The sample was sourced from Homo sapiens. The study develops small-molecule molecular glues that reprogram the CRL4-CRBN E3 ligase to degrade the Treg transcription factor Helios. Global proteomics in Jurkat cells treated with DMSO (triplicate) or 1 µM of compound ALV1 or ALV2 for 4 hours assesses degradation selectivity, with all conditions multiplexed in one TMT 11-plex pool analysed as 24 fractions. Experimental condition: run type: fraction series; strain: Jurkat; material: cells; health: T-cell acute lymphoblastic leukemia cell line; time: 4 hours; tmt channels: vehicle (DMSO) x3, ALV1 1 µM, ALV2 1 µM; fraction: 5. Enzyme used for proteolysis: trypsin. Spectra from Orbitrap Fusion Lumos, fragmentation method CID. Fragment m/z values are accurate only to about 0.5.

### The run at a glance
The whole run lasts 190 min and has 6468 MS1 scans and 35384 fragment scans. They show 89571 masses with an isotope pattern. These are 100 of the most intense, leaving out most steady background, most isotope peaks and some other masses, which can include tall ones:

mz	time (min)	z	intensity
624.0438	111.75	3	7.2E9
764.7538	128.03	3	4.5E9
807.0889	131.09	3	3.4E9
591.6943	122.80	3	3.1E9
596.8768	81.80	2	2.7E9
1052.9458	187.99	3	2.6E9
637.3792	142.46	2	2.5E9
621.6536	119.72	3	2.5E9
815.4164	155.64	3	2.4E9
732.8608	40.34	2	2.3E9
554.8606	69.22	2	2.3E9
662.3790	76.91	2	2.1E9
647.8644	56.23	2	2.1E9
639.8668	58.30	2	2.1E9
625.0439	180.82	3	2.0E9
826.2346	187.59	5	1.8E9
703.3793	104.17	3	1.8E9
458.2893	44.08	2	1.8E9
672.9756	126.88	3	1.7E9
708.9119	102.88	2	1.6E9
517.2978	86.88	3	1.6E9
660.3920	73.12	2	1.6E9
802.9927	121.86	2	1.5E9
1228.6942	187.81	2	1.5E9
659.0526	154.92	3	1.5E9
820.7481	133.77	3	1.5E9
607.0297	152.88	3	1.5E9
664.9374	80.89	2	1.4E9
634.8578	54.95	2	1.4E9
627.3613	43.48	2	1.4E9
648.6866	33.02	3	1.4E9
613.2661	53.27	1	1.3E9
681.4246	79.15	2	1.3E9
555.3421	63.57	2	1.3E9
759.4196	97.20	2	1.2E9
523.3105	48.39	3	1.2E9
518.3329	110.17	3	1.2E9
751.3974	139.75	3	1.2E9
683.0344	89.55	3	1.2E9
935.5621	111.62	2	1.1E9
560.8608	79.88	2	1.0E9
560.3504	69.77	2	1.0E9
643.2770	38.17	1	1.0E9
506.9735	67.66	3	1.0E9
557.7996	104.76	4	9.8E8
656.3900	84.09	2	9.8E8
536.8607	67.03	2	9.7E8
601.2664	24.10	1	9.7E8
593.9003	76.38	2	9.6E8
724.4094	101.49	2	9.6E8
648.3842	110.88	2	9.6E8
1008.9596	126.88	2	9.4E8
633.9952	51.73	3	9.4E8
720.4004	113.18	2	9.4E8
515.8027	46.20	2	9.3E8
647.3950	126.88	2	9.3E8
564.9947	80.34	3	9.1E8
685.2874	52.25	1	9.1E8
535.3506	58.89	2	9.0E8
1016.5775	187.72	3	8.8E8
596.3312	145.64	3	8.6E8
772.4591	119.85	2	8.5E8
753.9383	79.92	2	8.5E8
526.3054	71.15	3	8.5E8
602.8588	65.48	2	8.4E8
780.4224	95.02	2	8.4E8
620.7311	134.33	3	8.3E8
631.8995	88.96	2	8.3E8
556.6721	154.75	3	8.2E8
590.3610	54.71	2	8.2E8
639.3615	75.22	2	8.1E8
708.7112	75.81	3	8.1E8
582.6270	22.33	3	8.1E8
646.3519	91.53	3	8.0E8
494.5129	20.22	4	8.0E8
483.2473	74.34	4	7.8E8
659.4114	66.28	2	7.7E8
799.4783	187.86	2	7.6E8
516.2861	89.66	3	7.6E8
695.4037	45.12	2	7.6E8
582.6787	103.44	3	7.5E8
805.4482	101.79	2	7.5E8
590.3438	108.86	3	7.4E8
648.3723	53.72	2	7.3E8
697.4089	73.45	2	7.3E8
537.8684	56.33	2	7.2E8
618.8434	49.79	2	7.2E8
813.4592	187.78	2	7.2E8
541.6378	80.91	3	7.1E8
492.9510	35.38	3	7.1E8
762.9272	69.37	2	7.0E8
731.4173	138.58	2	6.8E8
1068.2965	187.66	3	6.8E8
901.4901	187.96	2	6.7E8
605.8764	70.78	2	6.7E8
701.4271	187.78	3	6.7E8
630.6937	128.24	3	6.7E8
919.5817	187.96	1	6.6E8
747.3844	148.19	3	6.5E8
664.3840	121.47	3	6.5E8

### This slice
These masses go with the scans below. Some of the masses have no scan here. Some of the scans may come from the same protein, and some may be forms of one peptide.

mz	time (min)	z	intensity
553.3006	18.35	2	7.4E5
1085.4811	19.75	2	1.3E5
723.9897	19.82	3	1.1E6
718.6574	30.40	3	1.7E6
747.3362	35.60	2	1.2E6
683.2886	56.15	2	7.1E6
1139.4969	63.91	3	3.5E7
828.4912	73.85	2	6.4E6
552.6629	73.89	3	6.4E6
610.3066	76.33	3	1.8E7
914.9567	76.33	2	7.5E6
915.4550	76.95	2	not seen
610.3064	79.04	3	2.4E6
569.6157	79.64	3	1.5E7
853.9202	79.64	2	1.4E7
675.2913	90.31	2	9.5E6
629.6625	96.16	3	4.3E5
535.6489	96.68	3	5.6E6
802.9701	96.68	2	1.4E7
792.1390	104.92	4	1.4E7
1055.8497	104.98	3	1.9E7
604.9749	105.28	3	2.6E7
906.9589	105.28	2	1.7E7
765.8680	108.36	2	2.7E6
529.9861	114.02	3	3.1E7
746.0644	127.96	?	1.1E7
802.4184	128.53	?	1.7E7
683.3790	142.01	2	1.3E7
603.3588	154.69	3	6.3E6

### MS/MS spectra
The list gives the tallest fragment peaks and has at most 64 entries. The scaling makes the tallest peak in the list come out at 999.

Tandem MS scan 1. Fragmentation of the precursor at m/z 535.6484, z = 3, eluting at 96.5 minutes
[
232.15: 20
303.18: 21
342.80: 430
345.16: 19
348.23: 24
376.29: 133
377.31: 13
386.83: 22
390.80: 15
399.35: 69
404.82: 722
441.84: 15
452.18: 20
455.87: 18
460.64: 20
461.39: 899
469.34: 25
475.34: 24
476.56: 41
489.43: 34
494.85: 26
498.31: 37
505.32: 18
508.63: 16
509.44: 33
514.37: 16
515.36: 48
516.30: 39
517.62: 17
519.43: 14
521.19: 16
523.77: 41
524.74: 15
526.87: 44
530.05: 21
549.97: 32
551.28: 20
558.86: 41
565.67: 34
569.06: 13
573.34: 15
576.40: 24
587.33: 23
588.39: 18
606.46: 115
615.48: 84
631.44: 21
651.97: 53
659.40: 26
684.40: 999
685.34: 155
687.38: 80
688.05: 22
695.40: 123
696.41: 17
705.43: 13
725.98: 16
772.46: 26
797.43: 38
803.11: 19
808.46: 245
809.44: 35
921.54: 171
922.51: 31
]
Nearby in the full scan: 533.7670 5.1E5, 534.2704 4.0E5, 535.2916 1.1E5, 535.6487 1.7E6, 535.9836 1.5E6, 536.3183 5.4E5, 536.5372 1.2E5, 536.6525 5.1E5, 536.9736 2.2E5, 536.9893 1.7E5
Peak assignments: y2 +GR = 232.15, y3 +A = 303.18, y6 +ANV = 587.33, y7 +P = 684.40, y7^2+ = 342.80, y8 +L = 797.43, y8^2+ = 399.35, b3 +[TMT6plex]-APA = 469.34, b5 +PE = 695.40, b6 +L = 808.46, b6^2+ = 404.82, b7 +L = 921.54, b7^2+ = 461.39, b11^2+ = 651.97, b12^2+ +A = 687.38, y5-18 = 498.31, y7 M+1 = 685.34, b5 M+1 = 696.41, b6 M+1 = 809.44, b7 M+1 = 922.51
Assignment: [TMT6plex]-APAPELLPANVAGR (confident)

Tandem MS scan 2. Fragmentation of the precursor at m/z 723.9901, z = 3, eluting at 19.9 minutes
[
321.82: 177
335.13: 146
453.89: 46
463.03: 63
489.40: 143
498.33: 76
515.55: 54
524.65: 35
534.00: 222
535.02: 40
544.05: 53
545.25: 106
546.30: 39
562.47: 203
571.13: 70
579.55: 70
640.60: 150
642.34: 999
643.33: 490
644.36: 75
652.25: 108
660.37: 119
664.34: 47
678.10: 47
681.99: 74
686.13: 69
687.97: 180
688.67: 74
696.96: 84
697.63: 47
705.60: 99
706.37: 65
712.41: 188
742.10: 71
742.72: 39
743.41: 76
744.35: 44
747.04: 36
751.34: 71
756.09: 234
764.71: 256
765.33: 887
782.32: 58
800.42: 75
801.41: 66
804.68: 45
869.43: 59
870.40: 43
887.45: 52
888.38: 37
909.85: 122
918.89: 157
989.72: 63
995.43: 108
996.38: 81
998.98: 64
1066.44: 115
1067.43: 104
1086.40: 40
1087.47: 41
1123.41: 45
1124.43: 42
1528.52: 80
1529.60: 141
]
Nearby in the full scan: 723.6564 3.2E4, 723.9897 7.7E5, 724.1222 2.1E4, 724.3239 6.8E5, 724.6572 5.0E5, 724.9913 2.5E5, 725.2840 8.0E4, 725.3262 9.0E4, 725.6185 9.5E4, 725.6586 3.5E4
Peak assignments: y2 +C[Carbamidomethyl]R = 335.13, y4 +PI = 545.25, y5 +P = 642.34, y5^2+ = 321.82, y6 +T = 743.41, y7 +G = 800.42, y8 +S = 887.45, b8 = 995.43, b9 +A = 1066.44, b9^2+ = 534.00, b10 +G = 1123.41, b10^2+ = 562.47, b14 = 1528.52, b14^2+ = 764.71, b17^2+ +PPI = 918.89, y7-18 = 782.32, y8-18 = 869.43, y10-17 = 1087.47, b14-18^2+ = 756.09, b17-18^2+ or b17-17^2+ = 909.85, y4 M+1 = 546.30, y5 M+1 = 643.33, y6 M+1 = 744.35, y8 M+1 = 888.38, b8 M+1 = 996.38
Assignment: [TMT6plex]-GNSSM[Oxidation]DSAAGC[Carbamidomethyl]SGTPPIC[Carbamidomethyl]R (confident)

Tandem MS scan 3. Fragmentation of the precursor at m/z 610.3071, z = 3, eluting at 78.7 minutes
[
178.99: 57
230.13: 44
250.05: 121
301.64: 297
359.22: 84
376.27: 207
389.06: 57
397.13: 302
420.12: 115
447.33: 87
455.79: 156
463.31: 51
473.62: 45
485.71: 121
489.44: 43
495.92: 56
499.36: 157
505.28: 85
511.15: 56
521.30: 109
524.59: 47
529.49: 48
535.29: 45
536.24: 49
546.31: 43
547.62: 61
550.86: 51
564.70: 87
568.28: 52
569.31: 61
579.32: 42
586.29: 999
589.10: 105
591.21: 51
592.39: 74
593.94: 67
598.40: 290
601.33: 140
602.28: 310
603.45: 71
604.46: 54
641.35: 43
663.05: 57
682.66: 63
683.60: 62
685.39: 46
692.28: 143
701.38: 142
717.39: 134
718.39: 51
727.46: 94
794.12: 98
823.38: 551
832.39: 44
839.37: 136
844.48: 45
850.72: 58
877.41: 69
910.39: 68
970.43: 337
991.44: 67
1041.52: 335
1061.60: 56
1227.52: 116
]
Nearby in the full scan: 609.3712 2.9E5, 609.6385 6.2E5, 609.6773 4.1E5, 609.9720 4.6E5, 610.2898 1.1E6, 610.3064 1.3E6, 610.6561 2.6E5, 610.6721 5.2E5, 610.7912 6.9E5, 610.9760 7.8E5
Peak assignments: y1 +K[TMT6plex] = 376.27, y2 +E = 505.28, y3 +P = 602.28, y3^2+ = 301.64, y4 +D = 717.39, y5 +D = 832.39, y7^2+ +AS = 495.92, y8^2+ +M[Oxidation] = 569.31, b3 +[TMT6plex]-DFS = 579.32, b4 +L = 692.28, b5 +M[Oxidation] = 839.37, b6 +A = 910.39, b6^2+ = 455.79, b7^2+ +S = 499.36, b9 +DD = 1227.52, b11^2+ +PE = 727.46, y1-17 or y4^2+ = 359.22, y3 M+1 = 603.45
Assignment: [TMT6plex]-DFSLM[Oxidation]ASDDPEK[TMT6plex] (confident)

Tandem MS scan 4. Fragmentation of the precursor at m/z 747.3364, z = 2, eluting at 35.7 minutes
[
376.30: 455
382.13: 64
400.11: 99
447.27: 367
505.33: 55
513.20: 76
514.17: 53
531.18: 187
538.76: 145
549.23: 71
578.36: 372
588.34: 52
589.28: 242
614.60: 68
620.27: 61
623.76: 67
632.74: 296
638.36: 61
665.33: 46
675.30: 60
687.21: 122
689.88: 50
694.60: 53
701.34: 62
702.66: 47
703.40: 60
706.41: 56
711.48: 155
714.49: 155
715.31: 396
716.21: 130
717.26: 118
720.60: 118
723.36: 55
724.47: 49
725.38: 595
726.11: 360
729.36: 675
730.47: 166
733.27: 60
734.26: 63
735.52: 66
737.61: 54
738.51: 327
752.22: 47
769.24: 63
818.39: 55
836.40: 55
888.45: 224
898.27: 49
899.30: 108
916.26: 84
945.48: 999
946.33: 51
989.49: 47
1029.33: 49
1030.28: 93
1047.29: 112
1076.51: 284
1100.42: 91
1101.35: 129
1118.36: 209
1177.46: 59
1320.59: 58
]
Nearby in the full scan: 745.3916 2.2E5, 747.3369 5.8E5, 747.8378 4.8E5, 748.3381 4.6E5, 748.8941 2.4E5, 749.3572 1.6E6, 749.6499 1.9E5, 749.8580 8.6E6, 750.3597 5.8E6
Peak assignments: y1 +K[TMT6plex] = 376.30, y2 +A = 447.27, y3 +M = 578.36, y4 +M[Oxidation] = 725.38, y5 +Y = 888.45, y6 +G = 945.48, y7 +M = 1076.51, y7^2+ = 538.76, y8 +T = 1177.46, y9^2+ +S = 632.74, y10^2+ +N = 689.88, b5 = 549.23, b7 +GY = 769.24, b8 +M[Oxidation] = 916.26, b9 +M = 1047.29, b10 +A = 1118.36, b4-18 = 400.11, b5-18 = 531.18, b6-18 = 588.34, b7-17 = 752.22, b8-18 = 898.27, b8-17 = 899.30, b9-18 = 1029.33, b9-17 = 1030.28, b10-18 = 1100.42, b10-17 = 1101.35, y8^2+ or b6-17 = 589.28, parent-18^2+ = 738.51, y6 M+1 = 946.33
Assignment: DNSTMGYM[Oxidation]MAK[TMT6plex] (confident)

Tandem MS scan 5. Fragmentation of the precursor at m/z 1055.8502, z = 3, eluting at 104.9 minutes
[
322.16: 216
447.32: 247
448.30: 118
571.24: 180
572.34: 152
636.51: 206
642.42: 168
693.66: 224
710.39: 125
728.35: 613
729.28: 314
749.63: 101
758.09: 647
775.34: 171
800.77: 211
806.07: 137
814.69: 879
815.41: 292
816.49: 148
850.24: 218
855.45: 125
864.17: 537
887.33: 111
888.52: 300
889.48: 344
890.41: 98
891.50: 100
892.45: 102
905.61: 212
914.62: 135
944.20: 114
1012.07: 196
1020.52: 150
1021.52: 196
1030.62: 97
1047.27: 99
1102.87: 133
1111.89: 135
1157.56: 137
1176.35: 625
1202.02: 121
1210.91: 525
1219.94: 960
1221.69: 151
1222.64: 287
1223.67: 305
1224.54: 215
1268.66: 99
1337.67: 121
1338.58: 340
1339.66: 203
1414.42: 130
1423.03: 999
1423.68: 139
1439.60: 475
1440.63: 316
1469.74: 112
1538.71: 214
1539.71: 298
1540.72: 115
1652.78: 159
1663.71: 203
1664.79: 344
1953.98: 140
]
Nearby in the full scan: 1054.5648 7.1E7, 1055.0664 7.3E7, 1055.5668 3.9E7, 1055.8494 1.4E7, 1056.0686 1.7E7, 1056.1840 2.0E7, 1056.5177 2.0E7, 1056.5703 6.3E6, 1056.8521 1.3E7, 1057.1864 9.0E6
Peak assignments: y2 +FR = 322.16, y6 = 728.35, y7 +S = 815.41, y12 = 1338.58, y13 +T = 1439.60, y14 +V = 1538.71, b6 = 891.50, b7 +E = 1020.52, b8 +H = 1157.56, b9^2+ +N = 636.51, b10^2+ +N = 693.66, b11^2+ +E = 758.09, b12^2+ +L = 814.69, b13^2+ +V = 864.17, b14^2+ +T = 914.62, b18^2+ = 1111.89, b19^2+ +E = 1176.35, b24^2+ = 1423.03, b14-18^2+ = 905.61, b16-18 = 1953.98, b5-18 or y6-18 = 710.39, y21^2+ or b20^2+ = 1219.94, y6 M+1 = 729.28, y7 M+1 = 816.49, y12 M+1 = 1339.66, y13 M+1 = 1440.63
Assignment: [TMT6plex]-GQVTLYEHNNELVTGSSYESPPPDFR (confident)

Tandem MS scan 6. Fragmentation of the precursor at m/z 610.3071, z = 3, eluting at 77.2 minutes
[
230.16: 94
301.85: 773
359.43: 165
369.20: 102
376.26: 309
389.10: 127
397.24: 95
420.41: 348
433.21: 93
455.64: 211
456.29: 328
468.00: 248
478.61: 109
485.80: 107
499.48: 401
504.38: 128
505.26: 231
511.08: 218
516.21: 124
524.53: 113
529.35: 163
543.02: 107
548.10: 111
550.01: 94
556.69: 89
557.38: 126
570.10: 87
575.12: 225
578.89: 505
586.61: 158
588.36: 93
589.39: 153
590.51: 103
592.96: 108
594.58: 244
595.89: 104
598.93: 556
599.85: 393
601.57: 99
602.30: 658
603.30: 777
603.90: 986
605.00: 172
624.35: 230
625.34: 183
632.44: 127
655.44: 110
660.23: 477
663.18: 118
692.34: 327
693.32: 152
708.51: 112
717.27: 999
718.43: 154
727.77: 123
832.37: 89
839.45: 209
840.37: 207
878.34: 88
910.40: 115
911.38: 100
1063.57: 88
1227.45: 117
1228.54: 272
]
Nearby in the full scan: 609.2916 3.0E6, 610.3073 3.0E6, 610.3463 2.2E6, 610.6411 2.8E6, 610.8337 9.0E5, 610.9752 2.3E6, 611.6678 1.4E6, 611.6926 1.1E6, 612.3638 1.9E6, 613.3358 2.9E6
The same precursor as scan 3. Shared peaks include scan 3's b9, b11^2+, y1, y2, y3, y3^2+, y4 and y5.
Peak assignments: y1 +K[TMT6plex] = 376.26, y2 +E = 505.26, y3 +P = 602.30, y3^2+ = 301.85, y4 +D = 717.27, y5 +D = 832.37, b4 = 692.34, b5 +M[Oxidation] = 839.45, b5^2+ = 420.41, b6 +A = 910.40, b6^2+ = 455.64, b7^2+ +S = 499.48, b8^2+ +D = 556.69, b9 +D = 1227.45, b11^2+ +PE = 727.77, b4 M+1 = 693.32, y4 M+1 = 718.43
Assignment: [TMT6plex]-DFSLM[Oxidation]ASDDPEK[TMT6plex] (confident)

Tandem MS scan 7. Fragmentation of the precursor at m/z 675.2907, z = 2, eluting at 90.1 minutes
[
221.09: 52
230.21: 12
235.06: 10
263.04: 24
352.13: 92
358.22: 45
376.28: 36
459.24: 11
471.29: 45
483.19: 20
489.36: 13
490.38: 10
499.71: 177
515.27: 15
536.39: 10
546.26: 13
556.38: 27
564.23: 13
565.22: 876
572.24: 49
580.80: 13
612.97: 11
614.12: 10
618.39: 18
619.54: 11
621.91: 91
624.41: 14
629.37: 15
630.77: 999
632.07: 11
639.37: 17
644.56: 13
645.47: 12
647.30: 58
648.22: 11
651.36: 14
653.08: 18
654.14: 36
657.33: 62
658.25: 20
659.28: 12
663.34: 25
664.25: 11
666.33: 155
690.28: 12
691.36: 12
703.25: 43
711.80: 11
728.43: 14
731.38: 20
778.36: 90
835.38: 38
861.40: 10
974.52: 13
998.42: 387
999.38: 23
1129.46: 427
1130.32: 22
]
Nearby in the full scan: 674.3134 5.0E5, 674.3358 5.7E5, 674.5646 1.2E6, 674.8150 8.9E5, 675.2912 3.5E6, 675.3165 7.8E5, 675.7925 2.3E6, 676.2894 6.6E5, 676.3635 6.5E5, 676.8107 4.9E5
Peak assignments: y2 +MA = 221.09, y3 +M = 352.13, y5 +GY = 572.24, y6 +M = 703.25, b4 = 647.30, b5 +M = 778.36, b6 +G = 835.38, b7 +Y = 998.42, b8 +M = 1129.46, parent-18^2+ = 666.33, b4 M+1 = 648.22, b7 M+1 = 999.38, b8 M+1 = 1130.32
Assignment: [TMT6plex]-DNSTMGYMMA (confident)

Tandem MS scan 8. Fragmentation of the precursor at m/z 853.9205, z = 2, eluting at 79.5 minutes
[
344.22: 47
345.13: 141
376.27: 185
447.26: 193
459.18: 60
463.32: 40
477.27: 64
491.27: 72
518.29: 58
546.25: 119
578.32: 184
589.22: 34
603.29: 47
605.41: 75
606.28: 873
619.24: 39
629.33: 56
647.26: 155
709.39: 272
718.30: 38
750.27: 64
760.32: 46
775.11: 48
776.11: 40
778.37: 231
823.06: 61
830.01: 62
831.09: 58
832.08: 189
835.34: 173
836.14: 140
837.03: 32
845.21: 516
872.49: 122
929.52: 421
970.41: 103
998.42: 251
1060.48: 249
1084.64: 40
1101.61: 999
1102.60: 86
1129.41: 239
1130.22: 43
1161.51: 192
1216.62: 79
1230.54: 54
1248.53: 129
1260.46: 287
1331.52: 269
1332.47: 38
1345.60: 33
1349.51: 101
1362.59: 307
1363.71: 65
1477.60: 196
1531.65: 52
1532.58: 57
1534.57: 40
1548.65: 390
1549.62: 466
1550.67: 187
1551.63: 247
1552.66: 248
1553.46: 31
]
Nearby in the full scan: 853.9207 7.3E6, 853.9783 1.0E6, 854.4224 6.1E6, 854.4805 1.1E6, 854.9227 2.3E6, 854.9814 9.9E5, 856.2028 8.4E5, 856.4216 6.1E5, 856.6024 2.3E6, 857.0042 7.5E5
Relative to scan 4, the neutral mass is about 213.17 Da heavier. The peaks in common include scan 4's y1, y2 and y3. Moved by the same mass: that scan's b8 to 1129.41, b9 to 1260.46, b10 to 1331.52.
Peak assignments: y1 +K[TMT6plex] = 376.27, y2 +A = 447.26, y3 +M = 578.32, y4 +M = 709.39, y5 +Y = 872.49, y6 +G = 929.52, y7 +M = 1060.48, y8 +T = 1161.51, y9 +S = 1248.53, y10 +N = 1362.59, b1 +[TMT6plex]-D = 345.13, b2 +N = 459.18, b3 +S = 546.25, b4 +T = 647.26, b5 +M = 778.37, b6 +G = 835.34, b7 +Y = 998.42, b8 +M = 1129.41, b9 +M = 1260.46, b10 +A = 1331.52, y9-18 = 1230.54, y10-17 = 1345.60, b4-18 = 629.33, b5-18 = 760.32, a3 = 518.29, a4 = 619.24, a5 = 750.27, a7 = 970.41, parent-18^2+ = 845.21, b8 M+1 = 1130.22, b10 M+1 = 1332.47, y10 M+1 = 1363.71
Assignment: [TMT6plex]-DNSTMGYMMAK[TMT6plex] (confident)

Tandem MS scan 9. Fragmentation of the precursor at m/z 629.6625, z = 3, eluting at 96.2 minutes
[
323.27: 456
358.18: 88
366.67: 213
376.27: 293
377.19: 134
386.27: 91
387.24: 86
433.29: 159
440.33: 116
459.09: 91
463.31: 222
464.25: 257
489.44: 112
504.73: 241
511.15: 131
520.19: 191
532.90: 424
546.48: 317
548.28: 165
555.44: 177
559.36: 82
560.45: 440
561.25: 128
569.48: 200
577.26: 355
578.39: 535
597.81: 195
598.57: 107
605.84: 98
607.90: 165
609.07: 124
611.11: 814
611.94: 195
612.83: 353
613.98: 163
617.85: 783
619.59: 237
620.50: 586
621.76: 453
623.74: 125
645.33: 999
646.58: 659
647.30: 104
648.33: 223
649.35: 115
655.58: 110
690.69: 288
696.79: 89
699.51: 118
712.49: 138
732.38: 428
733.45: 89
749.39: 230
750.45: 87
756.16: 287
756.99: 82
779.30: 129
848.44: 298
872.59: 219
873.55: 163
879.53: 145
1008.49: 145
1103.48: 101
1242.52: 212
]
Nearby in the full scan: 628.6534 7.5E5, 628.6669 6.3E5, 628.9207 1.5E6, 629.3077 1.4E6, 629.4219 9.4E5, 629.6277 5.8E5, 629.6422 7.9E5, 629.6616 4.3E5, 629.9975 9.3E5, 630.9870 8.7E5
Peak assignments: y1 +K[TMT6plex] = 376.27, y2 +G = 433.29, y3 +D = 548.28, y4 +P = 645.33, y4^2+ = 323.27, y5 +S = 732.38, y5^2+ = 366.67, y6 +F = 879.53, y6^2+ = 440.33, y7^2+ +C[Carbamidomethyl] = 520.19, y11^2+ = 712.49, b2 +[TMT6plex]-AY = 464.25, b5 +PTS = 749.39, b6 +V = 848.44, b7 +C[Carbamidomethyl] = 1008.49, b7^2+ = 504.73, b8^2+ +F = 578.39, b9 +S = 1242.52, b9^2+ = 621.76, b9-18^2+ or y9^2+ = 612.83, parent-18^3+ = 623.74, y5 M+1 = 733.45, b5 M+1 = 750.45
Assignment: [TMT6plex]-AYPTSVC[Carbamidomethyl]FSPDGK[TMT6plex] (confident)

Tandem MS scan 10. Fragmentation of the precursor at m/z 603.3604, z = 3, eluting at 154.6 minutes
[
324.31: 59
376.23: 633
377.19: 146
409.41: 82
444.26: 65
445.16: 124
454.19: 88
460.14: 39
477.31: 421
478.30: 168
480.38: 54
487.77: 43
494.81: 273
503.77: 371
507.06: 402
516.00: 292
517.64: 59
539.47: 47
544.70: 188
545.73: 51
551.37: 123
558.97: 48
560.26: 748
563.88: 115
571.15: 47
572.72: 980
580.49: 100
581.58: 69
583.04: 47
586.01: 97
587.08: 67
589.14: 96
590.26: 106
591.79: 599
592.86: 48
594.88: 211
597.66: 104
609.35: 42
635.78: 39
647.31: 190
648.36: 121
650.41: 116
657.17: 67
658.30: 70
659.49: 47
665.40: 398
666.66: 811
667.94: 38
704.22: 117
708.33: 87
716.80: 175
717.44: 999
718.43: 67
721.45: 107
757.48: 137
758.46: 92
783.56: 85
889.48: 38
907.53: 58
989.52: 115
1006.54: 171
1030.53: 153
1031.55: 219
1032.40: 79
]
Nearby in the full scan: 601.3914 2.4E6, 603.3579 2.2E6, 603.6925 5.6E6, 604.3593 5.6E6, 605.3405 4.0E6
Peak assignments: y1 +K[TMT6plex] = 376.23, y2 +T = 477.31, y4 +GM = 665.40, b2 +[TMT6plex]-TL = 444.26, b5 +TIV = 757.48, b8 +DTG = 1030.53, b8^2+ = 516.00, b9^2+ +I = 572.72, b11^2+ +GM = 666.66, b12^2+ +T = 716.80, y4-18 = 647.31, y6-18^2+ = 409.41, b8-18^2+ = 507.06, b10-18^2+ = 591.79, parent-18^3+ = 597.66, y1 M+1 = 377.19, y2 M+1 = 478.30
Assignment: [TMT6plex]-TLTIVDTGIGMTK[TMT6plex] (tentative) or [TMT6plex]-TLTLVDTGIGMTK[TMT6plex] (tentative)
Mass alone cannot separate the I and L versions.

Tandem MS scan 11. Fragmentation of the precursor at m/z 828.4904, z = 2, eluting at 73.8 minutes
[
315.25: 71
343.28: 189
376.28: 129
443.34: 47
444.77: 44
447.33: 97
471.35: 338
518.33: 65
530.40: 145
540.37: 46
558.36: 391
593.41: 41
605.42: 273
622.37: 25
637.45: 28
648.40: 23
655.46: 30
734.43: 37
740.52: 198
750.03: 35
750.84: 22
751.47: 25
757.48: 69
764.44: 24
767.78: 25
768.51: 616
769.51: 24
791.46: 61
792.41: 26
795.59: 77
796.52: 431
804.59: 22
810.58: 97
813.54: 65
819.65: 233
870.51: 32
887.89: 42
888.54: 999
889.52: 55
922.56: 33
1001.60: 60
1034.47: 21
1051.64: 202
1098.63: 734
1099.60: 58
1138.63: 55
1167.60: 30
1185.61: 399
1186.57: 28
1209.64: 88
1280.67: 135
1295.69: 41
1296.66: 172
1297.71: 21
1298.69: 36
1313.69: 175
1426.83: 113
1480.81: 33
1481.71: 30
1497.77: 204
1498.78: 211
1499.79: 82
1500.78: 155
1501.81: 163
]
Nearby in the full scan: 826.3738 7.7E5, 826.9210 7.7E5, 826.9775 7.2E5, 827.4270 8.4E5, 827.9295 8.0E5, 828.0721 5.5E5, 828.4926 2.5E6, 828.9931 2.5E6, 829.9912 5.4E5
Peak assignments: y1 +K[TMT6plex] = 376.28, y2 +A = 447.33, y3 +A = 518.33, y4 +S = 605.42, y5 +E = 734.43, y6 +G = 791.46, y7 +P = 888.54, y7^2+ = 444.77, y8 +L = 1001.60, y9 +P = 1098.63, y10 +S = 1185.61, y10^2+ = 593.41, y11 +Q = 1313.69, b1 +[TMT6plex]-L = 343.28, b2 +Q = 471.35, b3 +S = 558.36, b4 +P = 655.46, b5 +L = 768.51, b7 +PG = 922.56, b8 +E = 1051.64, b9 +S = 1138.63, b10 +A = 1209.64, b11 +A = 1280.67, y7-18 = 870.51, y10-18 = 1167.60, y11-18 = 1295.69, y11-17 = 1296.66, y11-18^2+ = 648.40, b3-18 = 540.37, b4-18 = 637.45, b5-17 = 751.47, a1 = 315.25, a2 = 443.34, a3 = 530.40, a5 = 740.52, parent-18^2+ = 819.65, b5 M+1 = 769.51, y6 M+1 = 792.41, y7 M+1 = 889.52, y9 M+1 = 1099.60, y10 M+1 = 1186.57, y11-17 M+1 = 1297.71
Assignment: [TMT6plex]-LQSPLPGESAAK[TMT6plex] (confident)

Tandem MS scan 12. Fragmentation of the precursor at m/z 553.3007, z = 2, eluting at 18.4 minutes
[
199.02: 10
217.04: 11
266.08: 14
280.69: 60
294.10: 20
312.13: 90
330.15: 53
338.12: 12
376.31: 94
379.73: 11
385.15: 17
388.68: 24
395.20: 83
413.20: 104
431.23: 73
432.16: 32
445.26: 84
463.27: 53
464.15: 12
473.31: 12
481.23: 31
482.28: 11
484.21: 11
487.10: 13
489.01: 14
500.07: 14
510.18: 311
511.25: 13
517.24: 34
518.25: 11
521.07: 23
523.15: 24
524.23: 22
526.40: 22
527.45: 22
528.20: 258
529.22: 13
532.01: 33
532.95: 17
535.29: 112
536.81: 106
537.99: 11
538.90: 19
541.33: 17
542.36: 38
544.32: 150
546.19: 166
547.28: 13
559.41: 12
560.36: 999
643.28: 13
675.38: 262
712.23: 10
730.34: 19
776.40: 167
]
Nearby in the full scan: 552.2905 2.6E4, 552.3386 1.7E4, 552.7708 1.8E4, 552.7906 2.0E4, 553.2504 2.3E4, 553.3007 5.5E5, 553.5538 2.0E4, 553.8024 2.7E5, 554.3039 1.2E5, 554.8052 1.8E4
Peak assignments: y1 +K[TMT6plex] = 376.31, y2 +S = 463.27, y3 +P = 560.36, y4 +D = 675.38, y5 +T = 776.40, y5^2+ = 388.68, b3 +ESL = 330.15, b4 +T = 431.23, b5 +D = 546.19, y3-18 = 542.36, b3-18 = 312.13, b4-18 = 413.20, b5-18 = 528.20, y2-18 or y6^2+ = 445.26, parent-18^2+ = 544.32, y2 M+1 = 464.15, b5-18 M+1 = 529.22, b5 M+1 = 547.28
Assignment: ESLTDPSK[TMT6plex] (confident)

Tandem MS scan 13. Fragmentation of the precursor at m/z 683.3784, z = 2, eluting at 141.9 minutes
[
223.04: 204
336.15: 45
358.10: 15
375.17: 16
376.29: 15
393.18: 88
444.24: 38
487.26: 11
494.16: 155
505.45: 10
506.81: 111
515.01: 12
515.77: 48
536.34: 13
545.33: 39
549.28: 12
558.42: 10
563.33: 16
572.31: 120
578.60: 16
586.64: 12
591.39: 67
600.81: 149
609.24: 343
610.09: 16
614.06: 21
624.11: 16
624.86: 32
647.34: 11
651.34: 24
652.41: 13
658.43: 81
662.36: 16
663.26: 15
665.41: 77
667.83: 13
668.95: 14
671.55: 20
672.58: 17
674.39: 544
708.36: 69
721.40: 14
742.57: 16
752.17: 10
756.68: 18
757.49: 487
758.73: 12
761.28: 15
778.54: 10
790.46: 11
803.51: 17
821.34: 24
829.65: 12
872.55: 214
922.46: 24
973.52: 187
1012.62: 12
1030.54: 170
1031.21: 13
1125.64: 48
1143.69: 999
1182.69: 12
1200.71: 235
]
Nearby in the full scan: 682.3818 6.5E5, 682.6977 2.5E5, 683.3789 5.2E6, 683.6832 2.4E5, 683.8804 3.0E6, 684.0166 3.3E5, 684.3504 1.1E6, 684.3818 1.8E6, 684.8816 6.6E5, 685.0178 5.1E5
Peak assignments: y2 +GM[Oxidation] = 223.04, y3 +I = 336.15, y4 +G = 393.18, y5 +T = 494.16, y6 +D = 609.24, y7 +V = 708.36, y8 +I = 821.34, y9 +T = 922.46, b2 +[TMT6plex]-TL = 444.24, b3 +T = 545.33, b4 +I = 658.43, b5 +V = 757.49, b6 +D = 872.55, b7 +T = 973.52, b8 +G = 1030.54, b9 +I = 1143.69, b10 +G = 1200.71, b9-18 = 1125.64, parent-18^2+ = 674.39, y6 M+1 = 610.09
Assignment: [TMT6plex]-TLTIVDTGIGM[Oxidation] (tentative) or [TMT6plex]-TLTLVDTGIGM[Oxidation] (tentative)
Mass alone cannot separate the I and L versions.

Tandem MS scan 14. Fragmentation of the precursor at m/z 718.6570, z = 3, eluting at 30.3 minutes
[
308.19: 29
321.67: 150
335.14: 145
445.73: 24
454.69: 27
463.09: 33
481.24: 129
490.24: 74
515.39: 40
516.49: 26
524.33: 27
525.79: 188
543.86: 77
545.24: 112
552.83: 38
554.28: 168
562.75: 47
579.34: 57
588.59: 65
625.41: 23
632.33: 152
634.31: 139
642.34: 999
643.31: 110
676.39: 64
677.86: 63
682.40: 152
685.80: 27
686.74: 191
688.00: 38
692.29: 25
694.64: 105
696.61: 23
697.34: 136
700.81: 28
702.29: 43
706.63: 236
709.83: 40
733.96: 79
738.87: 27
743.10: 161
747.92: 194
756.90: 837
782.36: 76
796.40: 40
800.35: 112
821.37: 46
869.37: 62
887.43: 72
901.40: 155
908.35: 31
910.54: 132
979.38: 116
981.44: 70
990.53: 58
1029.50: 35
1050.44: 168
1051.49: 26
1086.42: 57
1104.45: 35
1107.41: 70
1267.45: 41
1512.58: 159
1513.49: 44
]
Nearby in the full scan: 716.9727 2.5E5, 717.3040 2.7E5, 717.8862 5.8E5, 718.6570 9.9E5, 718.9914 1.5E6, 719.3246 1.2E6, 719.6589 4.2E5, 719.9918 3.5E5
Relative to scan 2, this peptide measures about 16.00 Da lighter. The peaks in common include that scan's y2, y4, y5, y5^2+, y7 and y8. Shifted by that mass, divided by the ion's charge: that scan's b8 to 979.38, b9 to 1050.44, b9^2+ to 525.79, b10 to 1107.41, b10^2+ to 554.28.
Peak assignments: y2 +C[Carbamidomethyl]R = 335.14, y4 +PI = 545.24, y5 +P = 642.34, y5^2+ = 321.67, y7 +GT = 800.35, y8 +S = 887.43, y9^2+ +C[Carbamidomethyl] = 524.33, y10 +G = 1104.45, y10^2+ = 552.83, b6 = 821.37, b7 +S = 908.35, b8 +A = 979.38, b9 +A = 1050.44, b9^2+ = 525.79, b10 +G = 1107.41, b10^2+ = 554.28, b11 +C[Carbamidomethyl] = 1267.45, b11^2+ = 634.31, b12^2+ +S = 677.86, b13^2+ +G = 706.63, b14 +T = 1512.58, b14^2+ = 756.90, b17^2+ +PPI = 910.54, b18^2+ +C[Carbamidomethyl] = 990.53, y7-18 = 782.36, y8-18 = 869.37, y10-18 = 1086.42, y11-18^2+ = 579.34, b13-18^2+ = 697.34, b14-18^2+ = 747.92, b15-18^2+ = 796.40, b17-18^2+ = 901.40, b18-18^2+ = 981.44, y5 M+1 = 643.31, b9 M+1 = 1051.49, b14 M+1 = 1513.49
Assignment: [TMT6plex]-GNSSMDSAAGC[Carbamidomethyl]SGTPPIC[Carbamidomethyl]R (confident)

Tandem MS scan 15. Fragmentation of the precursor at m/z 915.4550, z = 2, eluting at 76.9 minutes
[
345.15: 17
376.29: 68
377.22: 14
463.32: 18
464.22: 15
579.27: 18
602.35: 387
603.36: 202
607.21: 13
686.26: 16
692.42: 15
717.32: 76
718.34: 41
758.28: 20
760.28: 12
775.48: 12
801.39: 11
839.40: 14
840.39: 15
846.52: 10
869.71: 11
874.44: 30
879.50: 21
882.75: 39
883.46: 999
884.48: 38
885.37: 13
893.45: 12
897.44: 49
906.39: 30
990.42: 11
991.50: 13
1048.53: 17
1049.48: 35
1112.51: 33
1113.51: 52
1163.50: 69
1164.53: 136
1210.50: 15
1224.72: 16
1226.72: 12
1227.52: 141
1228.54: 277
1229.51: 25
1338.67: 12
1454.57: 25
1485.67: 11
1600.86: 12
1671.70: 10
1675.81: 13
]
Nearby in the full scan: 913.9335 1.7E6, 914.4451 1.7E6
Peak assignments: y1 +K[TMT6plex] = 376.29, y3 +PE = 602.35, y4 +D = 717.32, b8 = 1112.51, b9 +D = 1227.52, y1 M+1 = 377.22, y3 M+1 = 603.36, y4 M+1 = 718.34
Assignment: [TMT6plex]-DFSLM[Oxidation]ASDDPEK[TMT6plex] as its M+1 isotope (confident)

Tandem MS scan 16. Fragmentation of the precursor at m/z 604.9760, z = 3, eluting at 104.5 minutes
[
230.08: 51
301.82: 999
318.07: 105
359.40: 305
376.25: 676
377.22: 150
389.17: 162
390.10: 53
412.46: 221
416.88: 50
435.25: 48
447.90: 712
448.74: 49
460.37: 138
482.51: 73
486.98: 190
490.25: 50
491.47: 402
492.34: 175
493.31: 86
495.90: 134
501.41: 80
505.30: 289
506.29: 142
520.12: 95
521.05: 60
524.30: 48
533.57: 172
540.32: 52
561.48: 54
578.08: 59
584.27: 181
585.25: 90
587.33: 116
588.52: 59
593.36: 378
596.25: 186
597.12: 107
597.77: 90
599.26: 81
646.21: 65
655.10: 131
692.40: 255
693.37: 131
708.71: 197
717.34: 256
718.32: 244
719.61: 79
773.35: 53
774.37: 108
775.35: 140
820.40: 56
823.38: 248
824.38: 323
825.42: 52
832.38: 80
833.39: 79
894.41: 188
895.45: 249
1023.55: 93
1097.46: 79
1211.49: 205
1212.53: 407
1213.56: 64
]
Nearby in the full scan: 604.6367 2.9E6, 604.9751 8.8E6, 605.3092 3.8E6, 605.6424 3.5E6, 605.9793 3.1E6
Relative to scan 3, this peptide measures about 15.99 Da lighter. Shared peaks include scan 3's b4, y1, y2, y3^2+, y4, y5 and y7^2+. Shifted by that mass, divided by the ion's charge: scan 3's b5 to 823.38, b6 to 894.41, b6^2+ to 447.90, b7^2+ to 491.47, b9 to 1211.49.
Peak assignments: y1 +K[TMT6plex] = 376.25, y2 +E = 505.30, y3^2+ +P = 301.82, y4 +D = 717.34, y4^2+ = 359.40, y5 +D = 832.38, y5^2+ = 416.88, y6^2+ +S = 460.37, y7^2+ +A = 495.90, y8^2+ +M = 561.48, b4 = 692.40, b5 +M = 823.38, b6 +A = 894.41, b6^2+ = 447.90, b7^2+ +S = 491.47, b9 +DD = 1211.49, b10^2+ +P = 655.10, y3-18 = 584.27, parent-18^3+ = 599.26, y1 M+1 = 377.22, y3-18 M+1 = 585.25, b4 M+1 = 693.37
Assignment: [TMT6plex]-DFSLMASDDPEK[TMT6plex] (confident)

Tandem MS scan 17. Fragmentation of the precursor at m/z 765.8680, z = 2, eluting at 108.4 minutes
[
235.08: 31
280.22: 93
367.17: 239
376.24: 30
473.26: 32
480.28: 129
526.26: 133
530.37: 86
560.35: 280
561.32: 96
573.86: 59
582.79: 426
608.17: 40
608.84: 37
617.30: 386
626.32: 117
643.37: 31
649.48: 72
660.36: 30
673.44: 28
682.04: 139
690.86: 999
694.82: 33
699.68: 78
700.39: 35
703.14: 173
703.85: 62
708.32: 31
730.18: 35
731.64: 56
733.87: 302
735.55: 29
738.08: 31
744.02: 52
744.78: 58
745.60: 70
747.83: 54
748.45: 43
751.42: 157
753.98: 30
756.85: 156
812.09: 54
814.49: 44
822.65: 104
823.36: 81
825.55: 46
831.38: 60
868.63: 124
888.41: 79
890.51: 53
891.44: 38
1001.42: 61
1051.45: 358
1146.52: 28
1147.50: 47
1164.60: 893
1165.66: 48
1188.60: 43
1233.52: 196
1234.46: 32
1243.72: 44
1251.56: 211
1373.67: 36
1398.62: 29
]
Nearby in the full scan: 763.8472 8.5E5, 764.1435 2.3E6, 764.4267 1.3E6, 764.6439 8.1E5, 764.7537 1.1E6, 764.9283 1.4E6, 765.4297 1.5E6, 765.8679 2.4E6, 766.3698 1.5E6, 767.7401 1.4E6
Peak assignments: no assignments
Assignment: not identified

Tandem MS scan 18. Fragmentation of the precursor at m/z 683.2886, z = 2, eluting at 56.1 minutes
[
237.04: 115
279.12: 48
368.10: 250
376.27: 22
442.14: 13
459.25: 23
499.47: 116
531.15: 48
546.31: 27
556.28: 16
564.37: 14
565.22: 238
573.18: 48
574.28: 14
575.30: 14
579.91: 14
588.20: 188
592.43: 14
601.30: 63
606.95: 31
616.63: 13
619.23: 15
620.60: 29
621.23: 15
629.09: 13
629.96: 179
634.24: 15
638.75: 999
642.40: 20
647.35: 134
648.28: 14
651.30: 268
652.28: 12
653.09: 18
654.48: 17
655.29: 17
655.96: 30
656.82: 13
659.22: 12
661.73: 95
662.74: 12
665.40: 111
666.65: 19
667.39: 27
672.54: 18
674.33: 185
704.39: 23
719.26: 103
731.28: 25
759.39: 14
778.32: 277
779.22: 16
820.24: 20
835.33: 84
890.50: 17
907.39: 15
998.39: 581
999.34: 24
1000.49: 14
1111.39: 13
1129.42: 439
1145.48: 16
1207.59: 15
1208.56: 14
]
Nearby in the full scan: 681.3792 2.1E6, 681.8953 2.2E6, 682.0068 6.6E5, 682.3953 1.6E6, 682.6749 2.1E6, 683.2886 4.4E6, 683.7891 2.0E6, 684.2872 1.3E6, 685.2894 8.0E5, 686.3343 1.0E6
Relative to scan 7, the neutral mass is about 16.00 Da heavier. The peaks in common include scan 7's b4, b5, b6, b7 and b8. Moved by the same mass: scan 7's y2 to 237.04, y3 to 368.10, y5 to 588.20, y6 to 719.26.
Peak assignments: y2 +M[Oxidation]A = 237.04, y3 +M = 368.10, y4 +Y = 531.15, y5 +G = 588.20, y6 +M = 719.26, y7 +T = 820.24, b2 +[TMT6plex]-DN = 459.25, b3 +S = 546.31, b4 +T = 647.35, b5 +M = 778.32, b6 +G = 835.33, b7 +Y = 998.39, b8 +M = 1129.42, parent-18^2+ = 674.33, b4 M+1 = 648.28, b5 M+1 = 779.22, b7 M+1 = 999.34
Assignment: [TMT6plex]-DNSTMGYMM[Oxidation]A (fairly confident)

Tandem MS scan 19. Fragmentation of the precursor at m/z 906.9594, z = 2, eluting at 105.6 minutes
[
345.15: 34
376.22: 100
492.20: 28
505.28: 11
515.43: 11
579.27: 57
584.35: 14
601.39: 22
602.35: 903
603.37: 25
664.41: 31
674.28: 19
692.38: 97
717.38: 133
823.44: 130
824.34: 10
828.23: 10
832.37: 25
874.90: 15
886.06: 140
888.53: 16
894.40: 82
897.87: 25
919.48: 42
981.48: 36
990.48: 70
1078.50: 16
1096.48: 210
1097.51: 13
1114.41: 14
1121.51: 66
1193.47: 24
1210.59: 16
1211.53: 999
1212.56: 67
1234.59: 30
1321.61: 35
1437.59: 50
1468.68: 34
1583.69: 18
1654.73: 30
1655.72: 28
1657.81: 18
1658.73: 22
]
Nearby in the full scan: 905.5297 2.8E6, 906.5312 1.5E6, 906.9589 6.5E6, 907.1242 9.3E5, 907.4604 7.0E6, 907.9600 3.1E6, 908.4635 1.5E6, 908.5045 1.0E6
The same neutral mass as scan 16, at another charge. Shared peaks include that scan's b4, b5, b6, b9, y1, y2, y4 and y5.
Peak assignments: y1 +K[TMT6plex] = 376.22, y2 +E = 505.28, y3 +P = 602.35, y4 +D = 717.38, y5 +D = 832.37, y6 +S = 919.48, y7 +A = 990.48, y8 +M = 1121.51, y9 +L = 1234.59, y10 +S = 1321.61, y11 +F = 1468.68, b1 +[TMT6plex]-D = 345.15, b2 +F = 492.20, b3 +S = 579.27, b4 +L = 692.38, b5 +M = 823.44, b6 +A = 894.40, b7 +S = 981.48, b8 +D = 1096.48, b9 +D = 1211.53, b11 +PE = 1437.59, y3-18 = 584.35, b8-18 = 1078.50, b9-18 = 1193.47, a4 = 664.41, parent-18^2+ = 897.87, y3 M+1 = 603.37, b5 M+1 = 824.34, b8 M+1 = 1097.51, b9 M+1 = 1212.56
Assignment: [TMT6plex]-DFSLMASDDPEK[TMT6plex] (confident)

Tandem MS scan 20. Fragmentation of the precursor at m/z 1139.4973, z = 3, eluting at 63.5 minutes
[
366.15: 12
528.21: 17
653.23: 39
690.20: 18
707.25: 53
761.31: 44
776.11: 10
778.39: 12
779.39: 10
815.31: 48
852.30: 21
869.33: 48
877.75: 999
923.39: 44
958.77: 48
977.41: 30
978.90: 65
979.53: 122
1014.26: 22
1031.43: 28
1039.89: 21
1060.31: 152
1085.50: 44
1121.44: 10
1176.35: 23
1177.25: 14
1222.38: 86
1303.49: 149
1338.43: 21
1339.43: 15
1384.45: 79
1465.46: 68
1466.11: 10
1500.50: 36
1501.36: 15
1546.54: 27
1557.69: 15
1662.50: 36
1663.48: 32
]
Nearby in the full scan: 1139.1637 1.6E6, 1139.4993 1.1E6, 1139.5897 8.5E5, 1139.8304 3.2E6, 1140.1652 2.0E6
Peak assignments: no assignments
Assignment: unknown

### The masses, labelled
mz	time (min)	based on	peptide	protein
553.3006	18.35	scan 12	ESLTDPSK[TMT6plex]	HSP90AB1 (or a close relative)
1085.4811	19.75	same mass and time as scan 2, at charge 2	[TMT6plex]-GNSSM[Oxidation]DSAAGC[Carbamidomethyl]SGTPPIC[Carbamidomethyl]R	NF1
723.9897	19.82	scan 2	[TMT6plex]-GNSSM[Oxidation]DSAAGC[Carbamidomethyl]SGTPPIC[Carbamidomethyl]R	NF1
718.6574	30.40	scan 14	[TMT6plex]-GNSSMDSAAGC[Carbamidomethyl]SGTPPIC[Carbamidomethyl]R	NF1
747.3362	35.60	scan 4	DNSTMGYM[Oxidation]MAK[TMT6plex]	HSP90AB1 (or a close relative)
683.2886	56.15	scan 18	[TMT6plex]-DNSTMGYMM[Oxidation]A	HSP90AB1 (or a close relative)
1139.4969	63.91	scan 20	unknown	-
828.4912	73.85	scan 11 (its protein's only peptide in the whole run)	[TMT6plex]-LQSPLPGESAAK[TMT6plex]	RFX7 (rests on one peptide)
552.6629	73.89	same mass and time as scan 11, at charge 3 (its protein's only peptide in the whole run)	[TMT6plex]-LQSPLPGESAAK[TMT6plex]	RFX7 (rests on one peptide)
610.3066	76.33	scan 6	[TMT6plex]-DFSLM[Oxidation]ASDDPEK[TMT6plex]	ACAP1
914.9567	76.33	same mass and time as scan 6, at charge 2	[TMT6plex]-DFSLM[Oxidation]ASDDPEK[TMT6plex]	ACAP1
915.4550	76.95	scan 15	[TMT6plex]-DFSLM[Oxidation]ASDDPEK[TMT6plex] as its M+1 isotope	ACAP1
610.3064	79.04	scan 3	[TMT6plex]-DFSLM[Oxidation]ASDDPEK[TMT6plex]	ACAP1
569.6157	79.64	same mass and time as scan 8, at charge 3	[TMT6plex]-DNSTMGYMMAK[TMT6plex]	HSP90AB1 (or a close relative)
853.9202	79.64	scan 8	[TMT6plex]-DNSTMGYMMAK[TMT6plex]	HSP90AB1 (or a close relative)
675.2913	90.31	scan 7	[TMT6plex]-DNSTMGYMMA	HSP90AB1 (or a close relative)
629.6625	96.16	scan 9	[TMT6plex]-AYPTSVC[Carbamidomethyl]FSPDGK[TMT6plex]	PPWD1
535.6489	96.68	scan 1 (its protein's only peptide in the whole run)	[TMT6plex]-APAPELLPANVAGR	TSEN54 (rests on one peptide)
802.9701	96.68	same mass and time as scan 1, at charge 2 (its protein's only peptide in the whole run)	[TMT6plex]-APAPELLPANVAGR	TSEN54 (rests on one peptide)
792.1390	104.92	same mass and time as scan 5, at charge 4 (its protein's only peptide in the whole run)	[TMT6plex]-GQVTLYEHNNELVTGSSYESPPPDFR	AAAS (rests on one peptide)
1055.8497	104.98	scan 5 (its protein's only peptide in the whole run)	[TMT6plex]-GQVTLYEHNNELVTGSSYESPPPDFR	AAAS (rests on one peptide)
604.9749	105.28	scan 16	[TMT6plex]-DFSLMASDDPEK[TMT6plex]	ACAP1
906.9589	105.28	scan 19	[TMT6plex]-DFSLMASDDPEK[TMT6plex]	ACAP1
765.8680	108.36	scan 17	unknown	-
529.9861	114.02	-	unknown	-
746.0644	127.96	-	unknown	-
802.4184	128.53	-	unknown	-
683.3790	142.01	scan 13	[TMT6plex]-TLTIVDTGIGM[Oxidation] (I or L uncertain)	HSP90AB1 (or a close relative)
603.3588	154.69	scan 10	[TMT6plex]-TLTIVDTGIGMTK[TMT6plex] (I or L uncertain)	HSP90AB1 (or a close relative)

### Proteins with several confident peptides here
- Scans 4, 7, 8, 10, 12, 13 and 18: 5 peptides of Heat shock protein HSP 90-beta (HSP90AB1, P08238). These scans cover residues 57-64, 83-95 and 613-623 of its 724 residues. Each could also come from a close relative.